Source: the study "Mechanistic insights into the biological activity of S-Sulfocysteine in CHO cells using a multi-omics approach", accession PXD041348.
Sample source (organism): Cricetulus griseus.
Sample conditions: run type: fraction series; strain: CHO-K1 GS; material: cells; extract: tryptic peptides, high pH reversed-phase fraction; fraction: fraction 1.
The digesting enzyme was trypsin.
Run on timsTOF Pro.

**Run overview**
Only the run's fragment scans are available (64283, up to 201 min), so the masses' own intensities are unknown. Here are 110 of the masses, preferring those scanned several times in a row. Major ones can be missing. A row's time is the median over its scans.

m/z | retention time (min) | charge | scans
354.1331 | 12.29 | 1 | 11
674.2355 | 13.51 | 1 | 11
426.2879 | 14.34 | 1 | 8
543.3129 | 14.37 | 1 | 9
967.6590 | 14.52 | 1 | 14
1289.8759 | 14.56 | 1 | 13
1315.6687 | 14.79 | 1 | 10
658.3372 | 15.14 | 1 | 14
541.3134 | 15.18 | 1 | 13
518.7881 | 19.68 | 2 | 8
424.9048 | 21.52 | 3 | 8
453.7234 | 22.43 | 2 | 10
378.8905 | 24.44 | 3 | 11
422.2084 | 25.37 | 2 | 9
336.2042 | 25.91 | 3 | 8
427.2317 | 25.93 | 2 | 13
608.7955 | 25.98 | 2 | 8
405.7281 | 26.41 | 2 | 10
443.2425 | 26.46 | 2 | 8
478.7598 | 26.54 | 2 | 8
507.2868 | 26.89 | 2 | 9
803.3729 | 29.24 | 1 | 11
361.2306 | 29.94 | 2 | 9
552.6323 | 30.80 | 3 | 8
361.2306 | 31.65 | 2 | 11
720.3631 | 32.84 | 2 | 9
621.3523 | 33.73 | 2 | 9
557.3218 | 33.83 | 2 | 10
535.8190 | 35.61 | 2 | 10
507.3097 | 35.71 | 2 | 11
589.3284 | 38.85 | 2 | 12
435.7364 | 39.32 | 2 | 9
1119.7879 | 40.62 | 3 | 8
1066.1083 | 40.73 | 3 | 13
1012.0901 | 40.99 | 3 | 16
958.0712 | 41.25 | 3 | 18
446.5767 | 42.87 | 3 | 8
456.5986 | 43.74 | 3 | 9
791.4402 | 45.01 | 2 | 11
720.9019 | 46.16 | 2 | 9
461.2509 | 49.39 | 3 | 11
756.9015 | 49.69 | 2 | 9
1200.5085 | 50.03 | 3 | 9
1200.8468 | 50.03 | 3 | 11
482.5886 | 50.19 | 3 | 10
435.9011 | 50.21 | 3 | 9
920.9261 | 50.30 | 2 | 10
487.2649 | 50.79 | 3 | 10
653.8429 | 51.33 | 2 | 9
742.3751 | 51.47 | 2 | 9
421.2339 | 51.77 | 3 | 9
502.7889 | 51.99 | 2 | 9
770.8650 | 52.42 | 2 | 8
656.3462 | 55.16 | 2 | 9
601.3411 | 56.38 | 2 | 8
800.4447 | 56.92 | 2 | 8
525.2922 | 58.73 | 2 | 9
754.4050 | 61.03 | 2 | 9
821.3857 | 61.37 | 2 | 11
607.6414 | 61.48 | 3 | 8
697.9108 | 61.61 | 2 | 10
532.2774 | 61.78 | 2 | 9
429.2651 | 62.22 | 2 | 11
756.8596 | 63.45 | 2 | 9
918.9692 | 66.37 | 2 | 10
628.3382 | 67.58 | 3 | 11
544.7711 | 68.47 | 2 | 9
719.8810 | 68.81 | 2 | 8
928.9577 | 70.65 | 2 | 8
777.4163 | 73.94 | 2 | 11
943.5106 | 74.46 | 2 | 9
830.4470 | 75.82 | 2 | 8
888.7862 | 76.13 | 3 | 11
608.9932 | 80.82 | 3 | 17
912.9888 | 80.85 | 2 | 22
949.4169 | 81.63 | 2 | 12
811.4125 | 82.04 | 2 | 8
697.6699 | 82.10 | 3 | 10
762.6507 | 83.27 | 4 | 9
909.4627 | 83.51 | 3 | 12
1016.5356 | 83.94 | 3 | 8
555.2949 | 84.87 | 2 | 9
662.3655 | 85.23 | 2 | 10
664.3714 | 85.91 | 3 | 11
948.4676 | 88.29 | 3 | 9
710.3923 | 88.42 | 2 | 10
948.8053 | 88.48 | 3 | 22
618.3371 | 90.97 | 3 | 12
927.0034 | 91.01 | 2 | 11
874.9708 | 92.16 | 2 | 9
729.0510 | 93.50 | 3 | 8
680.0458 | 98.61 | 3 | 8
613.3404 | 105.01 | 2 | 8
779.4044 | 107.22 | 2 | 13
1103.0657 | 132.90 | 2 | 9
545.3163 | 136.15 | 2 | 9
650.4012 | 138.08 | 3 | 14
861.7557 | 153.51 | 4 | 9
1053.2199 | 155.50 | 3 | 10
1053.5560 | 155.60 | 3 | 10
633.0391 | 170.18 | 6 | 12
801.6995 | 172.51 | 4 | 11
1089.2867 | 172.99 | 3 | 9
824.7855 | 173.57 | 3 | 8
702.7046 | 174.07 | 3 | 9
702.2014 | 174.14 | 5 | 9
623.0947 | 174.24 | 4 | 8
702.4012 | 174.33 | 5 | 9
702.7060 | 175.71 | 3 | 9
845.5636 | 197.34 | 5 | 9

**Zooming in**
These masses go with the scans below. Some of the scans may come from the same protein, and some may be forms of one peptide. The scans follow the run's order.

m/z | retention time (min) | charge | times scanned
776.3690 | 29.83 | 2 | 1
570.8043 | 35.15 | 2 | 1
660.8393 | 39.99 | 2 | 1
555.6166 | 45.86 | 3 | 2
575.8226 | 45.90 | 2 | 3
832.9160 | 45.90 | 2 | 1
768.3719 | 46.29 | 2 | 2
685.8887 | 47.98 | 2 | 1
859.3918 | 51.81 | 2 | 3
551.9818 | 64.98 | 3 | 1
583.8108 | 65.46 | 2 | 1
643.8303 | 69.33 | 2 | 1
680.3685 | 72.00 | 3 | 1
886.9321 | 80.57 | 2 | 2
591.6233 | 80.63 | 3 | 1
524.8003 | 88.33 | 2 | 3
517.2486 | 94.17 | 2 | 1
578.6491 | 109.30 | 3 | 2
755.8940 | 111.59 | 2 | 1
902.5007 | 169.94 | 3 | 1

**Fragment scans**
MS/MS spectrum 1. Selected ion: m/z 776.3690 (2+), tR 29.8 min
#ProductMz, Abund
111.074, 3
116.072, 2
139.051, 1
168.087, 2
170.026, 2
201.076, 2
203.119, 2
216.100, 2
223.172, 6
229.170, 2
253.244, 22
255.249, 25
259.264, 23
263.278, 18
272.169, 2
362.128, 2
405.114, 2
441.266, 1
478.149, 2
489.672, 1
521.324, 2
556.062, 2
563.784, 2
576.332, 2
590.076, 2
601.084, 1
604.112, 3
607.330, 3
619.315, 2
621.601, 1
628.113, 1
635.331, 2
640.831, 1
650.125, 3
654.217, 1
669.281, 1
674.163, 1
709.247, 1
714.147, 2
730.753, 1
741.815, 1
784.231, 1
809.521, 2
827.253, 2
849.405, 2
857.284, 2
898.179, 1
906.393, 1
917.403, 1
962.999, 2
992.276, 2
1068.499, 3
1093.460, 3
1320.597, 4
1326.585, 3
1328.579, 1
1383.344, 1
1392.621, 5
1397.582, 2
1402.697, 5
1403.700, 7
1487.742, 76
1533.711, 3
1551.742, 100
Peptide: [TMTpro]-DQSPSQM[Oxidation]EGPR (60%)
Protein: Heme oxygenase (Hmox1, G3IAI6), if the peptide is right
Fragment matches:
- y2, 272.17
- a3, 607.33
- b3, 635.33
- y8, 917.40
- precursor, 1551.74

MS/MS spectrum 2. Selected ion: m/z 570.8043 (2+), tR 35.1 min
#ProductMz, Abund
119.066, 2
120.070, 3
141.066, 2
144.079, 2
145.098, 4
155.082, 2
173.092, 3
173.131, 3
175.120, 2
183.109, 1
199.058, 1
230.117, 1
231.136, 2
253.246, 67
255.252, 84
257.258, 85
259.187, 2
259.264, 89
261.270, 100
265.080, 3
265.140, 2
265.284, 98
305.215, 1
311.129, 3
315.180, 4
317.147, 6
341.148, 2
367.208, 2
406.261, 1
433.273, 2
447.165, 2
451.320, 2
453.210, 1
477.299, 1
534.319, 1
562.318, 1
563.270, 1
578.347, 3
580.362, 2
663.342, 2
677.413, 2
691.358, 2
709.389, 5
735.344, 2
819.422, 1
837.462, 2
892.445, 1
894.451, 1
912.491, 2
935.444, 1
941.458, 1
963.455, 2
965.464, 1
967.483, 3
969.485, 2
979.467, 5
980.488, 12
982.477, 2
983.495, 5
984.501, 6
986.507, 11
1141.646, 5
Peptide: [TMTpro]-TATVC[Carbamidomethyl]ER (90%)
Protein: UPF0378 protein KIAA0100 (I79_022890, G3IGH5)
Fragment matches:
- y1, 175.12
- intact tag, 305.22
- b1, 406.26
- y3-NH3, 447.17
- b2, 477.30
- y4, 563.27
- b3, 578.35
- b4, 677.41
- y6, 735.34
- b5-H2O, 819.42
- b5, 837.46

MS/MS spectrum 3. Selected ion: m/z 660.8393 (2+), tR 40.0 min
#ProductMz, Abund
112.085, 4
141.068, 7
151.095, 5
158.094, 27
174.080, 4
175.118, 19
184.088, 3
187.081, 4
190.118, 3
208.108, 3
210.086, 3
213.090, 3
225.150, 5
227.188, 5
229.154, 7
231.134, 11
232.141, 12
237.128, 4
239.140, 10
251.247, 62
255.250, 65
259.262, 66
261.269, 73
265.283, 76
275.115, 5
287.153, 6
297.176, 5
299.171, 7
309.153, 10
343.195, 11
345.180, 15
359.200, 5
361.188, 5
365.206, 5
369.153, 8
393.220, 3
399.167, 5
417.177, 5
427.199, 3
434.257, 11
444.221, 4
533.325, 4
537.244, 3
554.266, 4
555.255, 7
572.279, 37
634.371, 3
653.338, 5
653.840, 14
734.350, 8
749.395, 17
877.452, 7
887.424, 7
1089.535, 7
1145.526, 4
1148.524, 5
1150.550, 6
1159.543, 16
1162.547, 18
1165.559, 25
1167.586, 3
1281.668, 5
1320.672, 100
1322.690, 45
Peptide: [TMTpro]-EVTDQPDGR (99%)
Protein: Leucine-rich repeat flightless-interacting protein 1 isoform X16 (Lrrfip1, A0A9J7K4B1)
Fragment matches:
- y1-NH3, 158.09
- y1, 175.12
- y2, 232.14
- y4-NH3, 427.20
- b1, 434.26
- y4, 444.22
- b2, 533.33
- y5-H2O, 554.27
- y5-NH3, 555.26
- y5, 572.28
- b3, 634.37
- b4, 749.40
- b5, 877.45
- y8, 887.42
- b7, 1089.54
- precursor, 1320.67

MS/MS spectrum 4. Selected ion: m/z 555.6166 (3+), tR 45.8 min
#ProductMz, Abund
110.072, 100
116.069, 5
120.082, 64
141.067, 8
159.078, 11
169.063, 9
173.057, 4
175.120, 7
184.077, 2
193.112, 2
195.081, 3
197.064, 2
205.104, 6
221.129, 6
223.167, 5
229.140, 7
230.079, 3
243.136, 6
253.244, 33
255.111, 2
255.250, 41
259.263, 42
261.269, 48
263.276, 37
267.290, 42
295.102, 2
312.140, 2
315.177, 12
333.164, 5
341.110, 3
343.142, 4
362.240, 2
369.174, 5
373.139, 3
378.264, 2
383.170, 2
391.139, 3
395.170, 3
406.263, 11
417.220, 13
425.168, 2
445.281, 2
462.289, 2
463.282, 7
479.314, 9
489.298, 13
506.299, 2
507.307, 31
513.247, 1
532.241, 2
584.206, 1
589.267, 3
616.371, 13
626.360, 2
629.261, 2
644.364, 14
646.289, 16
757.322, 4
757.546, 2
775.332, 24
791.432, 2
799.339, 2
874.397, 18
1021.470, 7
Peptide: [TMTpro]-TTHFVEGGDAGNR (99%)
Protein: Large ribosomal subunit protein uL30 (Rpl7, A0A8C2QMC9)
Fragment matches:
- imm. H, 110.07
- imm. F, 120.08
- internal-GD, 173.06
- y1, 175.12
- a1, 378.26
- b1, 406.26
- y4, 417.22
- a2, 479.31
- b2-H2O, 489.30
- b2, 507.31
- internal-HFVE, 513.25
- y5, 532.24
- y6, 589.27
- a3, 616.37
- b3-H2O, 626.36
- y7-NH3, 629.26
- b3, 644.36
- y7, 646.29
- y8-H2O, 757.32
- y8, 775.33
- b4, 791.43
- y9, 874.40
- y10, 1021.47

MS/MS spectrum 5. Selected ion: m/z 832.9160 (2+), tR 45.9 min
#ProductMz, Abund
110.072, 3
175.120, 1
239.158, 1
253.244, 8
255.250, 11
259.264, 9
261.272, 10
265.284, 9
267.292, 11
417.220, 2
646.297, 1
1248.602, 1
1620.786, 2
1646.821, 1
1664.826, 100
The same neutral mass as scan 4, at another charge and at about the same time. Shared peaks include scan 4's y1, y4 and y7.
Peptide: [TMTpro]-TTHFVEGGDAGNR (90%)
Protein: Large ribosomal subunit protein uL30 (Rpl7, A0A8C2QMC9)
Fragment matches:
- imm. H, 110.07
- y1, 175.12
- y4, 417.22
- y7, 646.30
- b9, 1248.60
- precursor, 1664.83

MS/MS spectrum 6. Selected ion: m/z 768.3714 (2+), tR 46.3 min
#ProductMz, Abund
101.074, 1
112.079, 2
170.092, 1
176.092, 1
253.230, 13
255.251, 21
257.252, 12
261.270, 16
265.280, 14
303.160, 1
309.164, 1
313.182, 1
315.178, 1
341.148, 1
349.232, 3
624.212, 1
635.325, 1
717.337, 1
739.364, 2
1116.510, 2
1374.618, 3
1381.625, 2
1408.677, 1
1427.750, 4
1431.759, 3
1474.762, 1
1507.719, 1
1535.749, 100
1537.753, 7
Peptide: [TMTpro]-DQSPSQMEGPR (90%)
Protein: Heme oxygenase (Hmox1, G3IAI6)
Fragment matches:
- b3, 635.33
- y6, 717.34
- y10, 1116.51
- precursor, 1535.75

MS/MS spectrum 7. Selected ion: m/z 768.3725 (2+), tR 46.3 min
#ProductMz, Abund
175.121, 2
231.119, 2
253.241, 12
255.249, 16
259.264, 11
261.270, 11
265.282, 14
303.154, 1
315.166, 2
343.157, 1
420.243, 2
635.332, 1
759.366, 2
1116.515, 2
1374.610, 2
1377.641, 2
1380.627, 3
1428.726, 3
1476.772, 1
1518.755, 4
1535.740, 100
Peptide: [TMTpro]-DQSPSQMEGPR (90%)
Protein: Heme oxygenase (Hmox1, G3IAI6)
Fragment matches:
- y1, 175.12
- b1, 420.24
- b3, 635.33
- precursor-H2O++, 759.37
- y10, 1116.52
- precursor, 1535.74

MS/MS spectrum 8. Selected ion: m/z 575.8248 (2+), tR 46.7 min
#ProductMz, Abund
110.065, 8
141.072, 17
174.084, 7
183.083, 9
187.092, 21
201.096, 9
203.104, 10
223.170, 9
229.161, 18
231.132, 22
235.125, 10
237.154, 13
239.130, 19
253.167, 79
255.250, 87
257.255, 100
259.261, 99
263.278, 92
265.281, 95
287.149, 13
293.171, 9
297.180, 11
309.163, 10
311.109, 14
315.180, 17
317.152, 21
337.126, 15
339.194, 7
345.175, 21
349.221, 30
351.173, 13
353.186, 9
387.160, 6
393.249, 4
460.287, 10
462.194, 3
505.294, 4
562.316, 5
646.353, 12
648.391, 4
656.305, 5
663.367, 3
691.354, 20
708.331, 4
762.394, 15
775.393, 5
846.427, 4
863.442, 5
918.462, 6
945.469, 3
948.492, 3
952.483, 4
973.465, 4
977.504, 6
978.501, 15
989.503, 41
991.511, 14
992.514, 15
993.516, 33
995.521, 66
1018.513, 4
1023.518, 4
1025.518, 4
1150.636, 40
Peptide: not identified

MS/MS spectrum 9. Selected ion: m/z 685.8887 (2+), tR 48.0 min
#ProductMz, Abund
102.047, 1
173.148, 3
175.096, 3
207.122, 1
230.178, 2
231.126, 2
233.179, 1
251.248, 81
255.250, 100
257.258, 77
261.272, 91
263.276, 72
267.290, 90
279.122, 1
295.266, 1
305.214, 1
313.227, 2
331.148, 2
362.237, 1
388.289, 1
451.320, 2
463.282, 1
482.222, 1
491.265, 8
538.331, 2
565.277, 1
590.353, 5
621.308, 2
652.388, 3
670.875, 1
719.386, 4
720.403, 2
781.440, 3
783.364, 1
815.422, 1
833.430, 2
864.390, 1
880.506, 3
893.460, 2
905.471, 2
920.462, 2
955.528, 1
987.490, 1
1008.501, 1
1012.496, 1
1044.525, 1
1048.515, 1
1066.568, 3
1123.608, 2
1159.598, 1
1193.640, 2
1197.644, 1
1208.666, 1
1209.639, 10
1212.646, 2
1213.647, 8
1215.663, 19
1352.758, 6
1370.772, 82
Peptide: [TMTpro]-GEVENSK[TMTpro] (90%)
Protein: Leucine-rich repeat flightless-interacting protein 1 isoform X16 (Lrrfip1, A0A9J7K4B1)
Fragment matches:
- intact tag, 305.21
- b1, 362.24
- y1, 451.32
- a2, 463.28
- b3, 590.35
- y3, 652.39
- b4, 719.39
- y4, 781.44
- b5-H2O, 815.42
- b5, 833.43
- y5, 880.51
- b6, 920.46
- precursor, 1370.77

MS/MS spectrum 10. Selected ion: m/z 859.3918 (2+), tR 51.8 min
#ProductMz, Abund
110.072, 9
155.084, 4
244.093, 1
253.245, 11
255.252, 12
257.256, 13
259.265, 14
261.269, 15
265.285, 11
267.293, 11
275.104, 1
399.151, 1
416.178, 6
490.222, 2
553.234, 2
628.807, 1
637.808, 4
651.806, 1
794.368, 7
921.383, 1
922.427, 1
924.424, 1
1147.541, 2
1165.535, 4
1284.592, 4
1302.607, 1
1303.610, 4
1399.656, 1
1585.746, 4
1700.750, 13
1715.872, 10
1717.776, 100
Peptide: [TMTpro]-DC[Carbamidomethyl]VDQGVSHPGEN (99%)
Protein: Leucine-rich repeat flightless-interacting protein 1 isoform X16 (Lrrfip1, A0A9J7K4B1)
Fragment matches:
- imm. H, 110.07
- y2-H2O, 244.09
- y4-NH3, 399.15
- y4, 416.18
- y5, 553.23
- b9++, 651.81
- b4, 794.37
- b5, 922.43
- y9, 924.42
- b8-H2O, 1147.54
- b8, 1165.54
- b9-H2O, 1284.59
- b9, 1302.61
- b10, 1399.66
- b12, 1585.75
- precursor, 1717.78

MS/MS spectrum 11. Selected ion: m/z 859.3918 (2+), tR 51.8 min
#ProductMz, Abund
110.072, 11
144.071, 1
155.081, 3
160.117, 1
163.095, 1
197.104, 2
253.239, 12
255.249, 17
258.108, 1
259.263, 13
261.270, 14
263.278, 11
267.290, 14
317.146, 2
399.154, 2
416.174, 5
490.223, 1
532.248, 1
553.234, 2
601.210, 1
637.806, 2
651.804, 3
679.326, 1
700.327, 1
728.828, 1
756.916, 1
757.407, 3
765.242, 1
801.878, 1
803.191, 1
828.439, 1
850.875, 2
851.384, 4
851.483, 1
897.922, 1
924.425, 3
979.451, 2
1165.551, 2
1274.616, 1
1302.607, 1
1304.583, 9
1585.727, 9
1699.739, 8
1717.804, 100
The same precursor as scan 10 and at about the same time. The peaks in common include scan 10's b8, b9, b9++, b12, y4, y5 and y9.
Peptide: [TMTpro]-DC[Carbamidomethyl]VDQGVSHPGEN (85%)
Protein: Leucine-rich repeat flightless-interacting protein 1 isoform X16 (Lrrfip1, A0A9J7K4B1)
Fragment matches:
- imm. H, 110.07
- y4-NH3, 399.15
- y4, 416.17
- y5, 553.23
- b9++, 651.80
- b10++, 700.33
- precursor-NH3++, 850.88
- precursor-NH3++ 13C, 851.38
- y9, 924.43
- b6, 979.45
- b8, 1165.55
- a9, 1274.62
- b9, 1302.61
- b12, 1585.73

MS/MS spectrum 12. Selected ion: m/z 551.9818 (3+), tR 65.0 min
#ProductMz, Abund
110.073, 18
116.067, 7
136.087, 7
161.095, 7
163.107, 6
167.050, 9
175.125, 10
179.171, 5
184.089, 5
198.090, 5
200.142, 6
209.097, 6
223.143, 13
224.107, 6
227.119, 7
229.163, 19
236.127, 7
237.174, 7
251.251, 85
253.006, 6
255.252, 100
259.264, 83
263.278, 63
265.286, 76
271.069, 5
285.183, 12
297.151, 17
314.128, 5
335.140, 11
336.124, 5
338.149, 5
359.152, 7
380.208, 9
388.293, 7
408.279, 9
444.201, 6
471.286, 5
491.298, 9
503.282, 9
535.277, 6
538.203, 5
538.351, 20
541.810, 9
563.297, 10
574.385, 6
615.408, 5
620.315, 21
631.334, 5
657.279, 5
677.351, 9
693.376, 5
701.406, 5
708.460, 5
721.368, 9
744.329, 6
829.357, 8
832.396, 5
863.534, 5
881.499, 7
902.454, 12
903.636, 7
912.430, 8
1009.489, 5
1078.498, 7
Peptide: [TMTpro]-EEGTPQVASK[TMTpro] (90%)
Protein: Coiled-coil domain containing 59 (LOC100765463, A0A061IFS1)
Fragment matches:
- y2, 538.35
- b2, 563.30
- b3, 620.32
- a4, 693.38
- y4, 708.46
- b4, 721.37

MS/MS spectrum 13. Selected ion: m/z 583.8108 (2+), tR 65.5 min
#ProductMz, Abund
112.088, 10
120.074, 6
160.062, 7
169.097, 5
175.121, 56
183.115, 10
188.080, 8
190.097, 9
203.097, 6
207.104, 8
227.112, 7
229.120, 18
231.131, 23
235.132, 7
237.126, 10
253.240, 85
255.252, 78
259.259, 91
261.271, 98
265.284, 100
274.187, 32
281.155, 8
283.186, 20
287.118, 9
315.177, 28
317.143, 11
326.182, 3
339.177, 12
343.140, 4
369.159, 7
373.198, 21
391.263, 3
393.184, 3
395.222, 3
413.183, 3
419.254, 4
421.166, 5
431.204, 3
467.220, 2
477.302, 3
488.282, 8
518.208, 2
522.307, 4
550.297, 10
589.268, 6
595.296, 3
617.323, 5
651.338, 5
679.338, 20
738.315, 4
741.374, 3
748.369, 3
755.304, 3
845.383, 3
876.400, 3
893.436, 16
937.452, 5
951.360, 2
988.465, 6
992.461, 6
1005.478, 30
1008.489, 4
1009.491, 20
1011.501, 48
Peptide: [TMTpro]-NMEVDVR (95%)
Protein: Sphingosine-1-phosphate lyase 1 (Sgpl1, A0A9J7F126)
Fragment matches:
- imm. R-NH3, 112.09
- y1, 175.12
- y2, 274.19
- a1, 391.26
- b1, 419.25
- y4, 488.28
- a2, 522.31
- b2, 550.30
- y5, 617.32
- a3, 651.34
- b3, 679.34
- y6, 748.37
- b5-NH3, 876.40
- b5, 893.44

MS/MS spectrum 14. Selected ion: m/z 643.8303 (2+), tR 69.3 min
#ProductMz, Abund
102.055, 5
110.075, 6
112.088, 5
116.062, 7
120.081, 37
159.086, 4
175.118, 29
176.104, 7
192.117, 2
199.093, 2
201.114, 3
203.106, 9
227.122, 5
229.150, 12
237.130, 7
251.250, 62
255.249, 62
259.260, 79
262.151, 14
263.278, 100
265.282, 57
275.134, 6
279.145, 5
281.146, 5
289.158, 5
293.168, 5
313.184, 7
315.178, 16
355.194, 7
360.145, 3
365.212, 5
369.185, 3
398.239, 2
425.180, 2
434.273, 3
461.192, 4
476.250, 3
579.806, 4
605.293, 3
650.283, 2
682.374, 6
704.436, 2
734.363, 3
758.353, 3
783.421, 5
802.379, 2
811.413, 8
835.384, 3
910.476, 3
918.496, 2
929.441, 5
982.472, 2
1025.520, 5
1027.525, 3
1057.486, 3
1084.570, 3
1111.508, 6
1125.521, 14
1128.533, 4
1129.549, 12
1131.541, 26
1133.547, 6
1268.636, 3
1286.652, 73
Peptide: [TMTpro]-FTEEVDSR (70%)
Protein: Complex I assembly factor ACAD9, mitochondrial (Acad9, A0A061IML4), if the peptide is right
Fragment matches:
- imm. E, 102.06
- imm. R-NH3, 112.09
- imm. F, 120.08
- y1, 175.12
- y2, 262.15
- y3-NH3, 360.15
- y4, 476.25
- y5, 605.29
- b3, 682.37
- a4, 783.42
- b4, 811.41
- y7, 835.38
- b5, 910.48
- b6, 1025.52
- precursor, 1286.65

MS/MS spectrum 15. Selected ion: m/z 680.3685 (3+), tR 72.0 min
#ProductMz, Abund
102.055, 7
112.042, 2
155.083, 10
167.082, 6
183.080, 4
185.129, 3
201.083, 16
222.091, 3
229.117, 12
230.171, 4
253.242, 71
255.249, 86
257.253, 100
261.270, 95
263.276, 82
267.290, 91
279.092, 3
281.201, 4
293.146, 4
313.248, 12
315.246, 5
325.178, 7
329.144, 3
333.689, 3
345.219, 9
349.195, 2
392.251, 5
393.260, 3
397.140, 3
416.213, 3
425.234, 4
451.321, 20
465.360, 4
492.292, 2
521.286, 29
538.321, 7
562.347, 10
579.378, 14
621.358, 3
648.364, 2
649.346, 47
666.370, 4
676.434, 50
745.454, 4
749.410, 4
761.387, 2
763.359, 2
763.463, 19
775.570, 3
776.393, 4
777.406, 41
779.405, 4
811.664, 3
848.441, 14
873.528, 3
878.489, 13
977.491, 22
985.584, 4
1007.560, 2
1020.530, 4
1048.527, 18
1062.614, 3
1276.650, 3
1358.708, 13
Peptide: [TMTpro]-SEQQAEALDSPQK[TMTpro] (99%)
Protein: Leucine-rich repeat flightless-interacting protein 1 isoform X16 (Lrrfip1, A0A9J7K4B1)
Fragment matches:
- imm. E, 102.06
- internal-QAE, 329.14
- b1, 392.25
- y1, 451.32
- b2, 521.29
- y2-NH3, 562.35
- y2, 579.38
- a3, 621.36
- b3, 649.35
- y3, 676.43
- y4-H2O, 745.45
- a4, 749.41
- y4, 763.46
- b4, 777.41
- b5, 848.44
- y5, 878.49
- b6, 977.49
- a7, 1020.53
- b7, 1048.53
- y7, 1062.61
- b9, 1276.65

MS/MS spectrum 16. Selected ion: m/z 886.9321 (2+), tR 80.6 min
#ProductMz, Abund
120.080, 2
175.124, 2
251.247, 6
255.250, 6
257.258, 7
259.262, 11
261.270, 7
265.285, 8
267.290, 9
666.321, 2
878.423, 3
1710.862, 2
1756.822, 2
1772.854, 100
Peptide: [TMTpro]-NVNC[Carbamidomethyl]SIDESFQR (60%)
Protein: Hydroxymethylglutaryl-CoA lyase, mitochondrial (Hmgcl, A0A9J7FCZ1), if the peptide is right
Fragment matches:
- imm. F, 120.08
- y5, 666.32
- precursor-NH3++, 878.42
- precursor, 1772.85

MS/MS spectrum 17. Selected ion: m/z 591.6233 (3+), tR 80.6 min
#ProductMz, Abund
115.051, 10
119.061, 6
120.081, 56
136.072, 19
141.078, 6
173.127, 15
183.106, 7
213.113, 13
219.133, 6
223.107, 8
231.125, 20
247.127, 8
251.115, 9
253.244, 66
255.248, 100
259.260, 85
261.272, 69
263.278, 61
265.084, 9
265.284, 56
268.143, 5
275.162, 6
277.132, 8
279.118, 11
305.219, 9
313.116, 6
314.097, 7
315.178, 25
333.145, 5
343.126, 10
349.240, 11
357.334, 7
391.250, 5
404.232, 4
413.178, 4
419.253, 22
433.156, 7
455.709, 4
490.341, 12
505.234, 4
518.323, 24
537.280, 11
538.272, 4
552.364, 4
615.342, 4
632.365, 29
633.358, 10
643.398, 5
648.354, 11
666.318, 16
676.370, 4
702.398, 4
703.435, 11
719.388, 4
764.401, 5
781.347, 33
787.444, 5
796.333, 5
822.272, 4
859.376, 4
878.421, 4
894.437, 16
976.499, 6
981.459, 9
Peptide: [TMTpro]-NVNC[Carbamidomethyl]SIDESFQR (99%)
Protein: Hydroxymethylglutaryl-CoA lyase, mitochondrial (Hmgcl, A0A9J7FCZ1)
Fragment matches:
- imm. F, 120.08
- b1, 419.25
- b2, 518.32
- y4, 537.28
- b3-NH3, 615.34
- b3, 632.37
- y5, 666.32
- y6, 781.35
- y7, 894.44
- y8, 981.46

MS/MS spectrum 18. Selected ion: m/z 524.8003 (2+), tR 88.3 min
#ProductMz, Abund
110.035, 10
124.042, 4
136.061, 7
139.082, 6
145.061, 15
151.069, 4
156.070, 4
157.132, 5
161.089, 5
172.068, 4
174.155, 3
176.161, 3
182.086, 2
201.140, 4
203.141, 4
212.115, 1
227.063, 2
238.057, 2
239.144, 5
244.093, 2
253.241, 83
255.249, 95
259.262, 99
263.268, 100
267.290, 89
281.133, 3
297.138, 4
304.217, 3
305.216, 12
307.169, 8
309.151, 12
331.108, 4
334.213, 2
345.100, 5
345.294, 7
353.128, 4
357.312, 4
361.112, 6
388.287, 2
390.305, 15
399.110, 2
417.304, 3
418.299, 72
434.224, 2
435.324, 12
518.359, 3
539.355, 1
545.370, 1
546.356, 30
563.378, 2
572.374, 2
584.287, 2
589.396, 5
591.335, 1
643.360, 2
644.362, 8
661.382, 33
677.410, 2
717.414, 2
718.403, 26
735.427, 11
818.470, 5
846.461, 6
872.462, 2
Peptide: unassigned

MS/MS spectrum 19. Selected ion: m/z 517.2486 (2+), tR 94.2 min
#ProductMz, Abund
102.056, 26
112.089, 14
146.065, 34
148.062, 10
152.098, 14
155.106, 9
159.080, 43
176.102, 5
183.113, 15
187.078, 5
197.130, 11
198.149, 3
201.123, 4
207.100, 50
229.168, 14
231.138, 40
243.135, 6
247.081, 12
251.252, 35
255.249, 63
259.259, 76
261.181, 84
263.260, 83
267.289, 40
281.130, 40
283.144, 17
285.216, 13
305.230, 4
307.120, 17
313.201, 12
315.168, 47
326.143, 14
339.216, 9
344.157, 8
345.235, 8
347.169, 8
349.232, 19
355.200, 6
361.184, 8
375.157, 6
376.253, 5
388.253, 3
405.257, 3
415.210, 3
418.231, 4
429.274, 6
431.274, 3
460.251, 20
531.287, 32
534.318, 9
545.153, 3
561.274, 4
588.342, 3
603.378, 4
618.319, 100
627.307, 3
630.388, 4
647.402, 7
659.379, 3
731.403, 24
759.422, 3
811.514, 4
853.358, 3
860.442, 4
Peptide: [Acetyl]-MELSAVGER (80%)
Protein: Chromobox 6 (Cbx6, A0A3L7I2J6), if the peptide is right
Fragment matches:
- imm. E, 102.06
- a1, 146.07
- y3-NH3, 344.16
- y3, 361.18
- y4, 460.25
- y5, 531.29
- y6, 618.32
- y7, 731.40
- y8, 860.44

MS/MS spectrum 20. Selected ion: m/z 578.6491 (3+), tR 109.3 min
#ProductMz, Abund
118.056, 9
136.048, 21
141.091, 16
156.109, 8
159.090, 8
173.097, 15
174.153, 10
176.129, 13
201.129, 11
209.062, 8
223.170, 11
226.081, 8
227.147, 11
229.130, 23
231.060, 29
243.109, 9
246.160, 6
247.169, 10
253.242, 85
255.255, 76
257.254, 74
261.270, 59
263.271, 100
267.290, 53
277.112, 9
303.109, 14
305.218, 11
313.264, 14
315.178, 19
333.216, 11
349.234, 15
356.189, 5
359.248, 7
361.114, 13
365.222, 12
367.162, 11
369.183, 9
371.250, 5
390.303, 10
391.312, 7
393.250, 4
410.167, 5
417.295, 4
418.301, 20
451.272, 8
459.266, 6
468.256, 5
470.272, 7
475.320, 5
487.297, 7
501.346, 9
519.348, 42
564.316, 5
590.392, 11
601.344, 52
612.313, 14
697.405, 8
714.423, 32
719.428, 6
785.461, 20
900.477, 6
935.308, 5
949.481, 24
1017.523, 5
Peptide: [TMTpro]-LTAEDDALNQIAR (99%)
Protein: Leucine-rich repeat flightless-interacting protein 1 isoform X16 (Lrrfip1, A0A9J7K4B1)
Fragment matches:
- y2-NH3, 229.13
- y2, 246.16
- intact tag, 305.22
- a1, 390.30
- b1, 418.30
- y4-NH3, 470.27
- y4, 487.30
- b2, 519.35
- b3, 590.39
- y5, 601.34
- y6-NH3, 697.41
- y6, 714.42
- b4, 719.43
- y7, 785.46
- y8, 900.48
- b6, 949.48

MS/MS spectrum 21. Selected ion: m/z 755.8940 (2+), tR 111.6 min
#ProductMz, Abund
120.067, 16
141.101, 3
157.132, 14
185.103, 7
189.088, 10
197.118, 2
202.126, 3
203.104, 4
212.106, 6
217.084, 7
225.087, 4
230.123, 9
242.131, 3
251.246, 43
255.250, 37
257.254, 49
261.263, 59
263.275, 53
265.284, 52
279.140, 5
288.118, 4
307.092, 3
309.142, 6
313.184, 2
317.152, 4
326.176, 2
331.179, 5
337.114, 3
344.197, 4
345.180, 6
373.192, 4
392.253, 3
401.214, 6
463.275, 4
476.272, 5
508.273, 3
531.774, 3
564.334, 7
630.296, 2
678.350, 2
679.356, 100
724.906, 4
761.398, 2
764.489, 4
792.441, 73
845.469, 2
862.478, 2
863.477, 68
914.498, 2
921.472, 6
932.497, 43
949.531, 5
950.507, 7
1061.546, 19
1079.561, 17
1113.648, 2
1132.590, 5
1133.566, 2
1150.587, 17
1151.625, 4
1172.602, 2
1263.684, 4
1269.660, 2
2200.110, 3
Peptide: [TMTpro]-SATDIASEALQT (99%)
Protein: UDP-glucuronosyltransferase (LOC100755423, G3IET7)
Fragment matches:
- y1, 120.07
- internal-ATD, 288.12
- internal-ALQ, 313.18
- b1, 392.25
- b2, 463.28
- b3, 564.33
- b4, 679.36
- b5, 792.44
- b6-H2O, 845.47
- b6, 863.48
- b7-H2O, 932.50
- b7, 950.51
- b8-H2O, 1061.55
- b8, 1079.56
- b9-H2O, 1132.59
- b9, 1150.59
- b10, 1263.68

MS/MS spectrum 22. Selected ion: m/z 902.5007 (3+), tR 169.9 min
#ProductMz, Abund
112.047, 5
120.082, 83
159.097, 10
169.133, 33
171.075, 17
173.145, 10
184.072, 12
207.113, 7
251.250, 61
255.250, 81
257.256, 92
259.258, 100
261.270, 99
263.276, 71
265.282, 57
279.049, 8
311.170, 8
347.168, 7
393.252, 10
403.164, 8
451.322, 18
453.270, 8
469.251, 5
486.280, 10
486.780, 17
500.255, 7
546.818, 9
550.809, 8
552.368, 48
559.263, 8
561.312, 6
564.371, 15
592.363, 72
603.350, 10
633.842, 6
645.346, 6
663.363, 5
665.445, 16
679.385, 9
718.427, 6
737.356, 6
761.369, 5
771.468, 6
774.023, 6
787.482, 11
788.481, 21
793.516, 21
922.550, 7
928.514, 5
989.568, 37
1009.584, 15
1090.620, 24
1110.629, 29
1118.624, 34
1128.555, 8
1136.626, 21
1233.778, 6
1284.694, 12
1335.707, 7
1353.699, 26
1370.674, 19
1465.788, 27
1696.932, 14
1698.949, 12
Peptide: [TMTpro]-QLYRARMNTLEM[Oxidation]TPEVK[TMTpro] via the M+1 peak (10%); else [TMTpro]-QLYRARM[Oxidation]NTLEMTPEVK[TMTpro] via the M+1 peak (10%); else [TMTpro]-SC[Carbamidomethyl]AAK[TMTpro]C[Carbamidomethyl]PDIATQLAGTK[TMTpro] via the M+1 peak (5%)
Protein: Heme oxygenase (Hmox1, G3IAI6), if the peptide is right
Fragment matches (best match):
- y1, 451.32
- b7-H2O++, 603.35
- y8++, 633.84
- y16++, 1136.63

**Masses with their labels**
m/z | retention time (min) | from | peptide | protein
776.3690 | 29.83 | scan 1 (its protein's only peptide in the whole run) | [TMTpro]-DQSPSQM[Oxidation]EGPR (uncertain) | Hmox1, if the peptide is right (rests on one peptide)
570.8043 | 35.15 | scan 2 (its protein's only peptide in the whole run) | [TMTpro]-TATVC[Carbamidomethyl]ER | UPF0378 protein KIAA0100 (G3IGH5) (rests on one peptide)
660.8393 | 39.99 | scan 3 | [TMTpro]-EVTDQPDGR | Lrrfip1
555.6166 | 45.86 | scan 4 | [TMTpro]-TTHFVEGGDAGNR | Rpl7
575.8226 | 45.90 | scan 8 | unknown | -
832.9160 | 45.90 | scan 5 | [TMTpro]-TTHFVEGGDAGNR | Rpl7
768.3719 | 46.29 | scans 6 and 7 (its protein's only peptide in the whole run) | [TMTpro]-DQSPSQMEGPR | Hmox1 (rests on one peptide)
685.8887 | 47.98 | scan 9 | [TMTpro]-GEVENSK[TMTpro] | Lrrfip1
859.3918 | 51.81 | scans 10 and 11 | [TMTpro]-DC[Carbamidomethyl]VDQGVSHPGEN | Lrrfip1
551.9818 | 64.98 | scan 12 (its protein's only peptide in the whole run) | [TMTpro]-EEGTPQVASK[TMTpro] | Coiled-coil domain containing 59 (A0A061IFS1) (rests on one peptide)
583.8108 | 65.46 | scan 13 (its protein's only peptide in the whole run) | [TMTpro]-NMEVDVR | Sgpl1 (rests on one peptide)
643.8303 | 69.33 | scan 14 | [TMTpro]-FTEEVDSR (uncertain) | Acad9, if the peptide is right
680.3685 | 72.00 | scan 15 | [TMTpro]-SEQQAEALDSPQK[TMTpro] | Lrrfip1
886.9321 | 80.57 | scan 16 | [TMTpro]-NVNC[Carbamidomethyl]SIDESFQR (uncertain) | Hmgcl, if the peptide is right
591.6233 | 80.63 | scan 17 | [TMTpro]-NVNC[Carbamidomethyl]SIDESFQR | Hmgcl
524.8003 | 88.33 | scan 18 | unknown | -
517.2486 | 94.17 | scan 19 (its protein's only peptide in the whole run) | [Acetyl]-MELSAVGER (uncertain) | Cbx6, if the peptide is right (rests on one peptide)
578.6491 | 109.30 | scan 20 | [TMTpro]-LTAEDDALNQIAR | Lrrfip1
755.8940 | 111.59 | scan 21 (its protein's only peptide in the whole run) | [TMTpro]-SATDIASEALQT | UDP-glucuronosyltransferase (G3IET7) (rests on one peptide)
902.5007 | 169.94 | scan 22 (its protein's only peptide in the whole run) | [TMTpro]-QLYRARMNTLEM[Oxidation]TPEVK[TMTpro] via the M+1 peak (only a guess) | Hmox1, if the peptide is right (rests on one peptide)

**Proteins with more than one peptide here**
- Scans 3, 9, 10, 11, 15 and 20: 5 peptides of Leucine-rich repeat flightless-interacting protein 1 isoform X16 (Lrrfip1, A0A9J7K4B1). These scans cover residues 19-31, 363-375, 422-430, 606-618 and 830-836 of its 844 residues.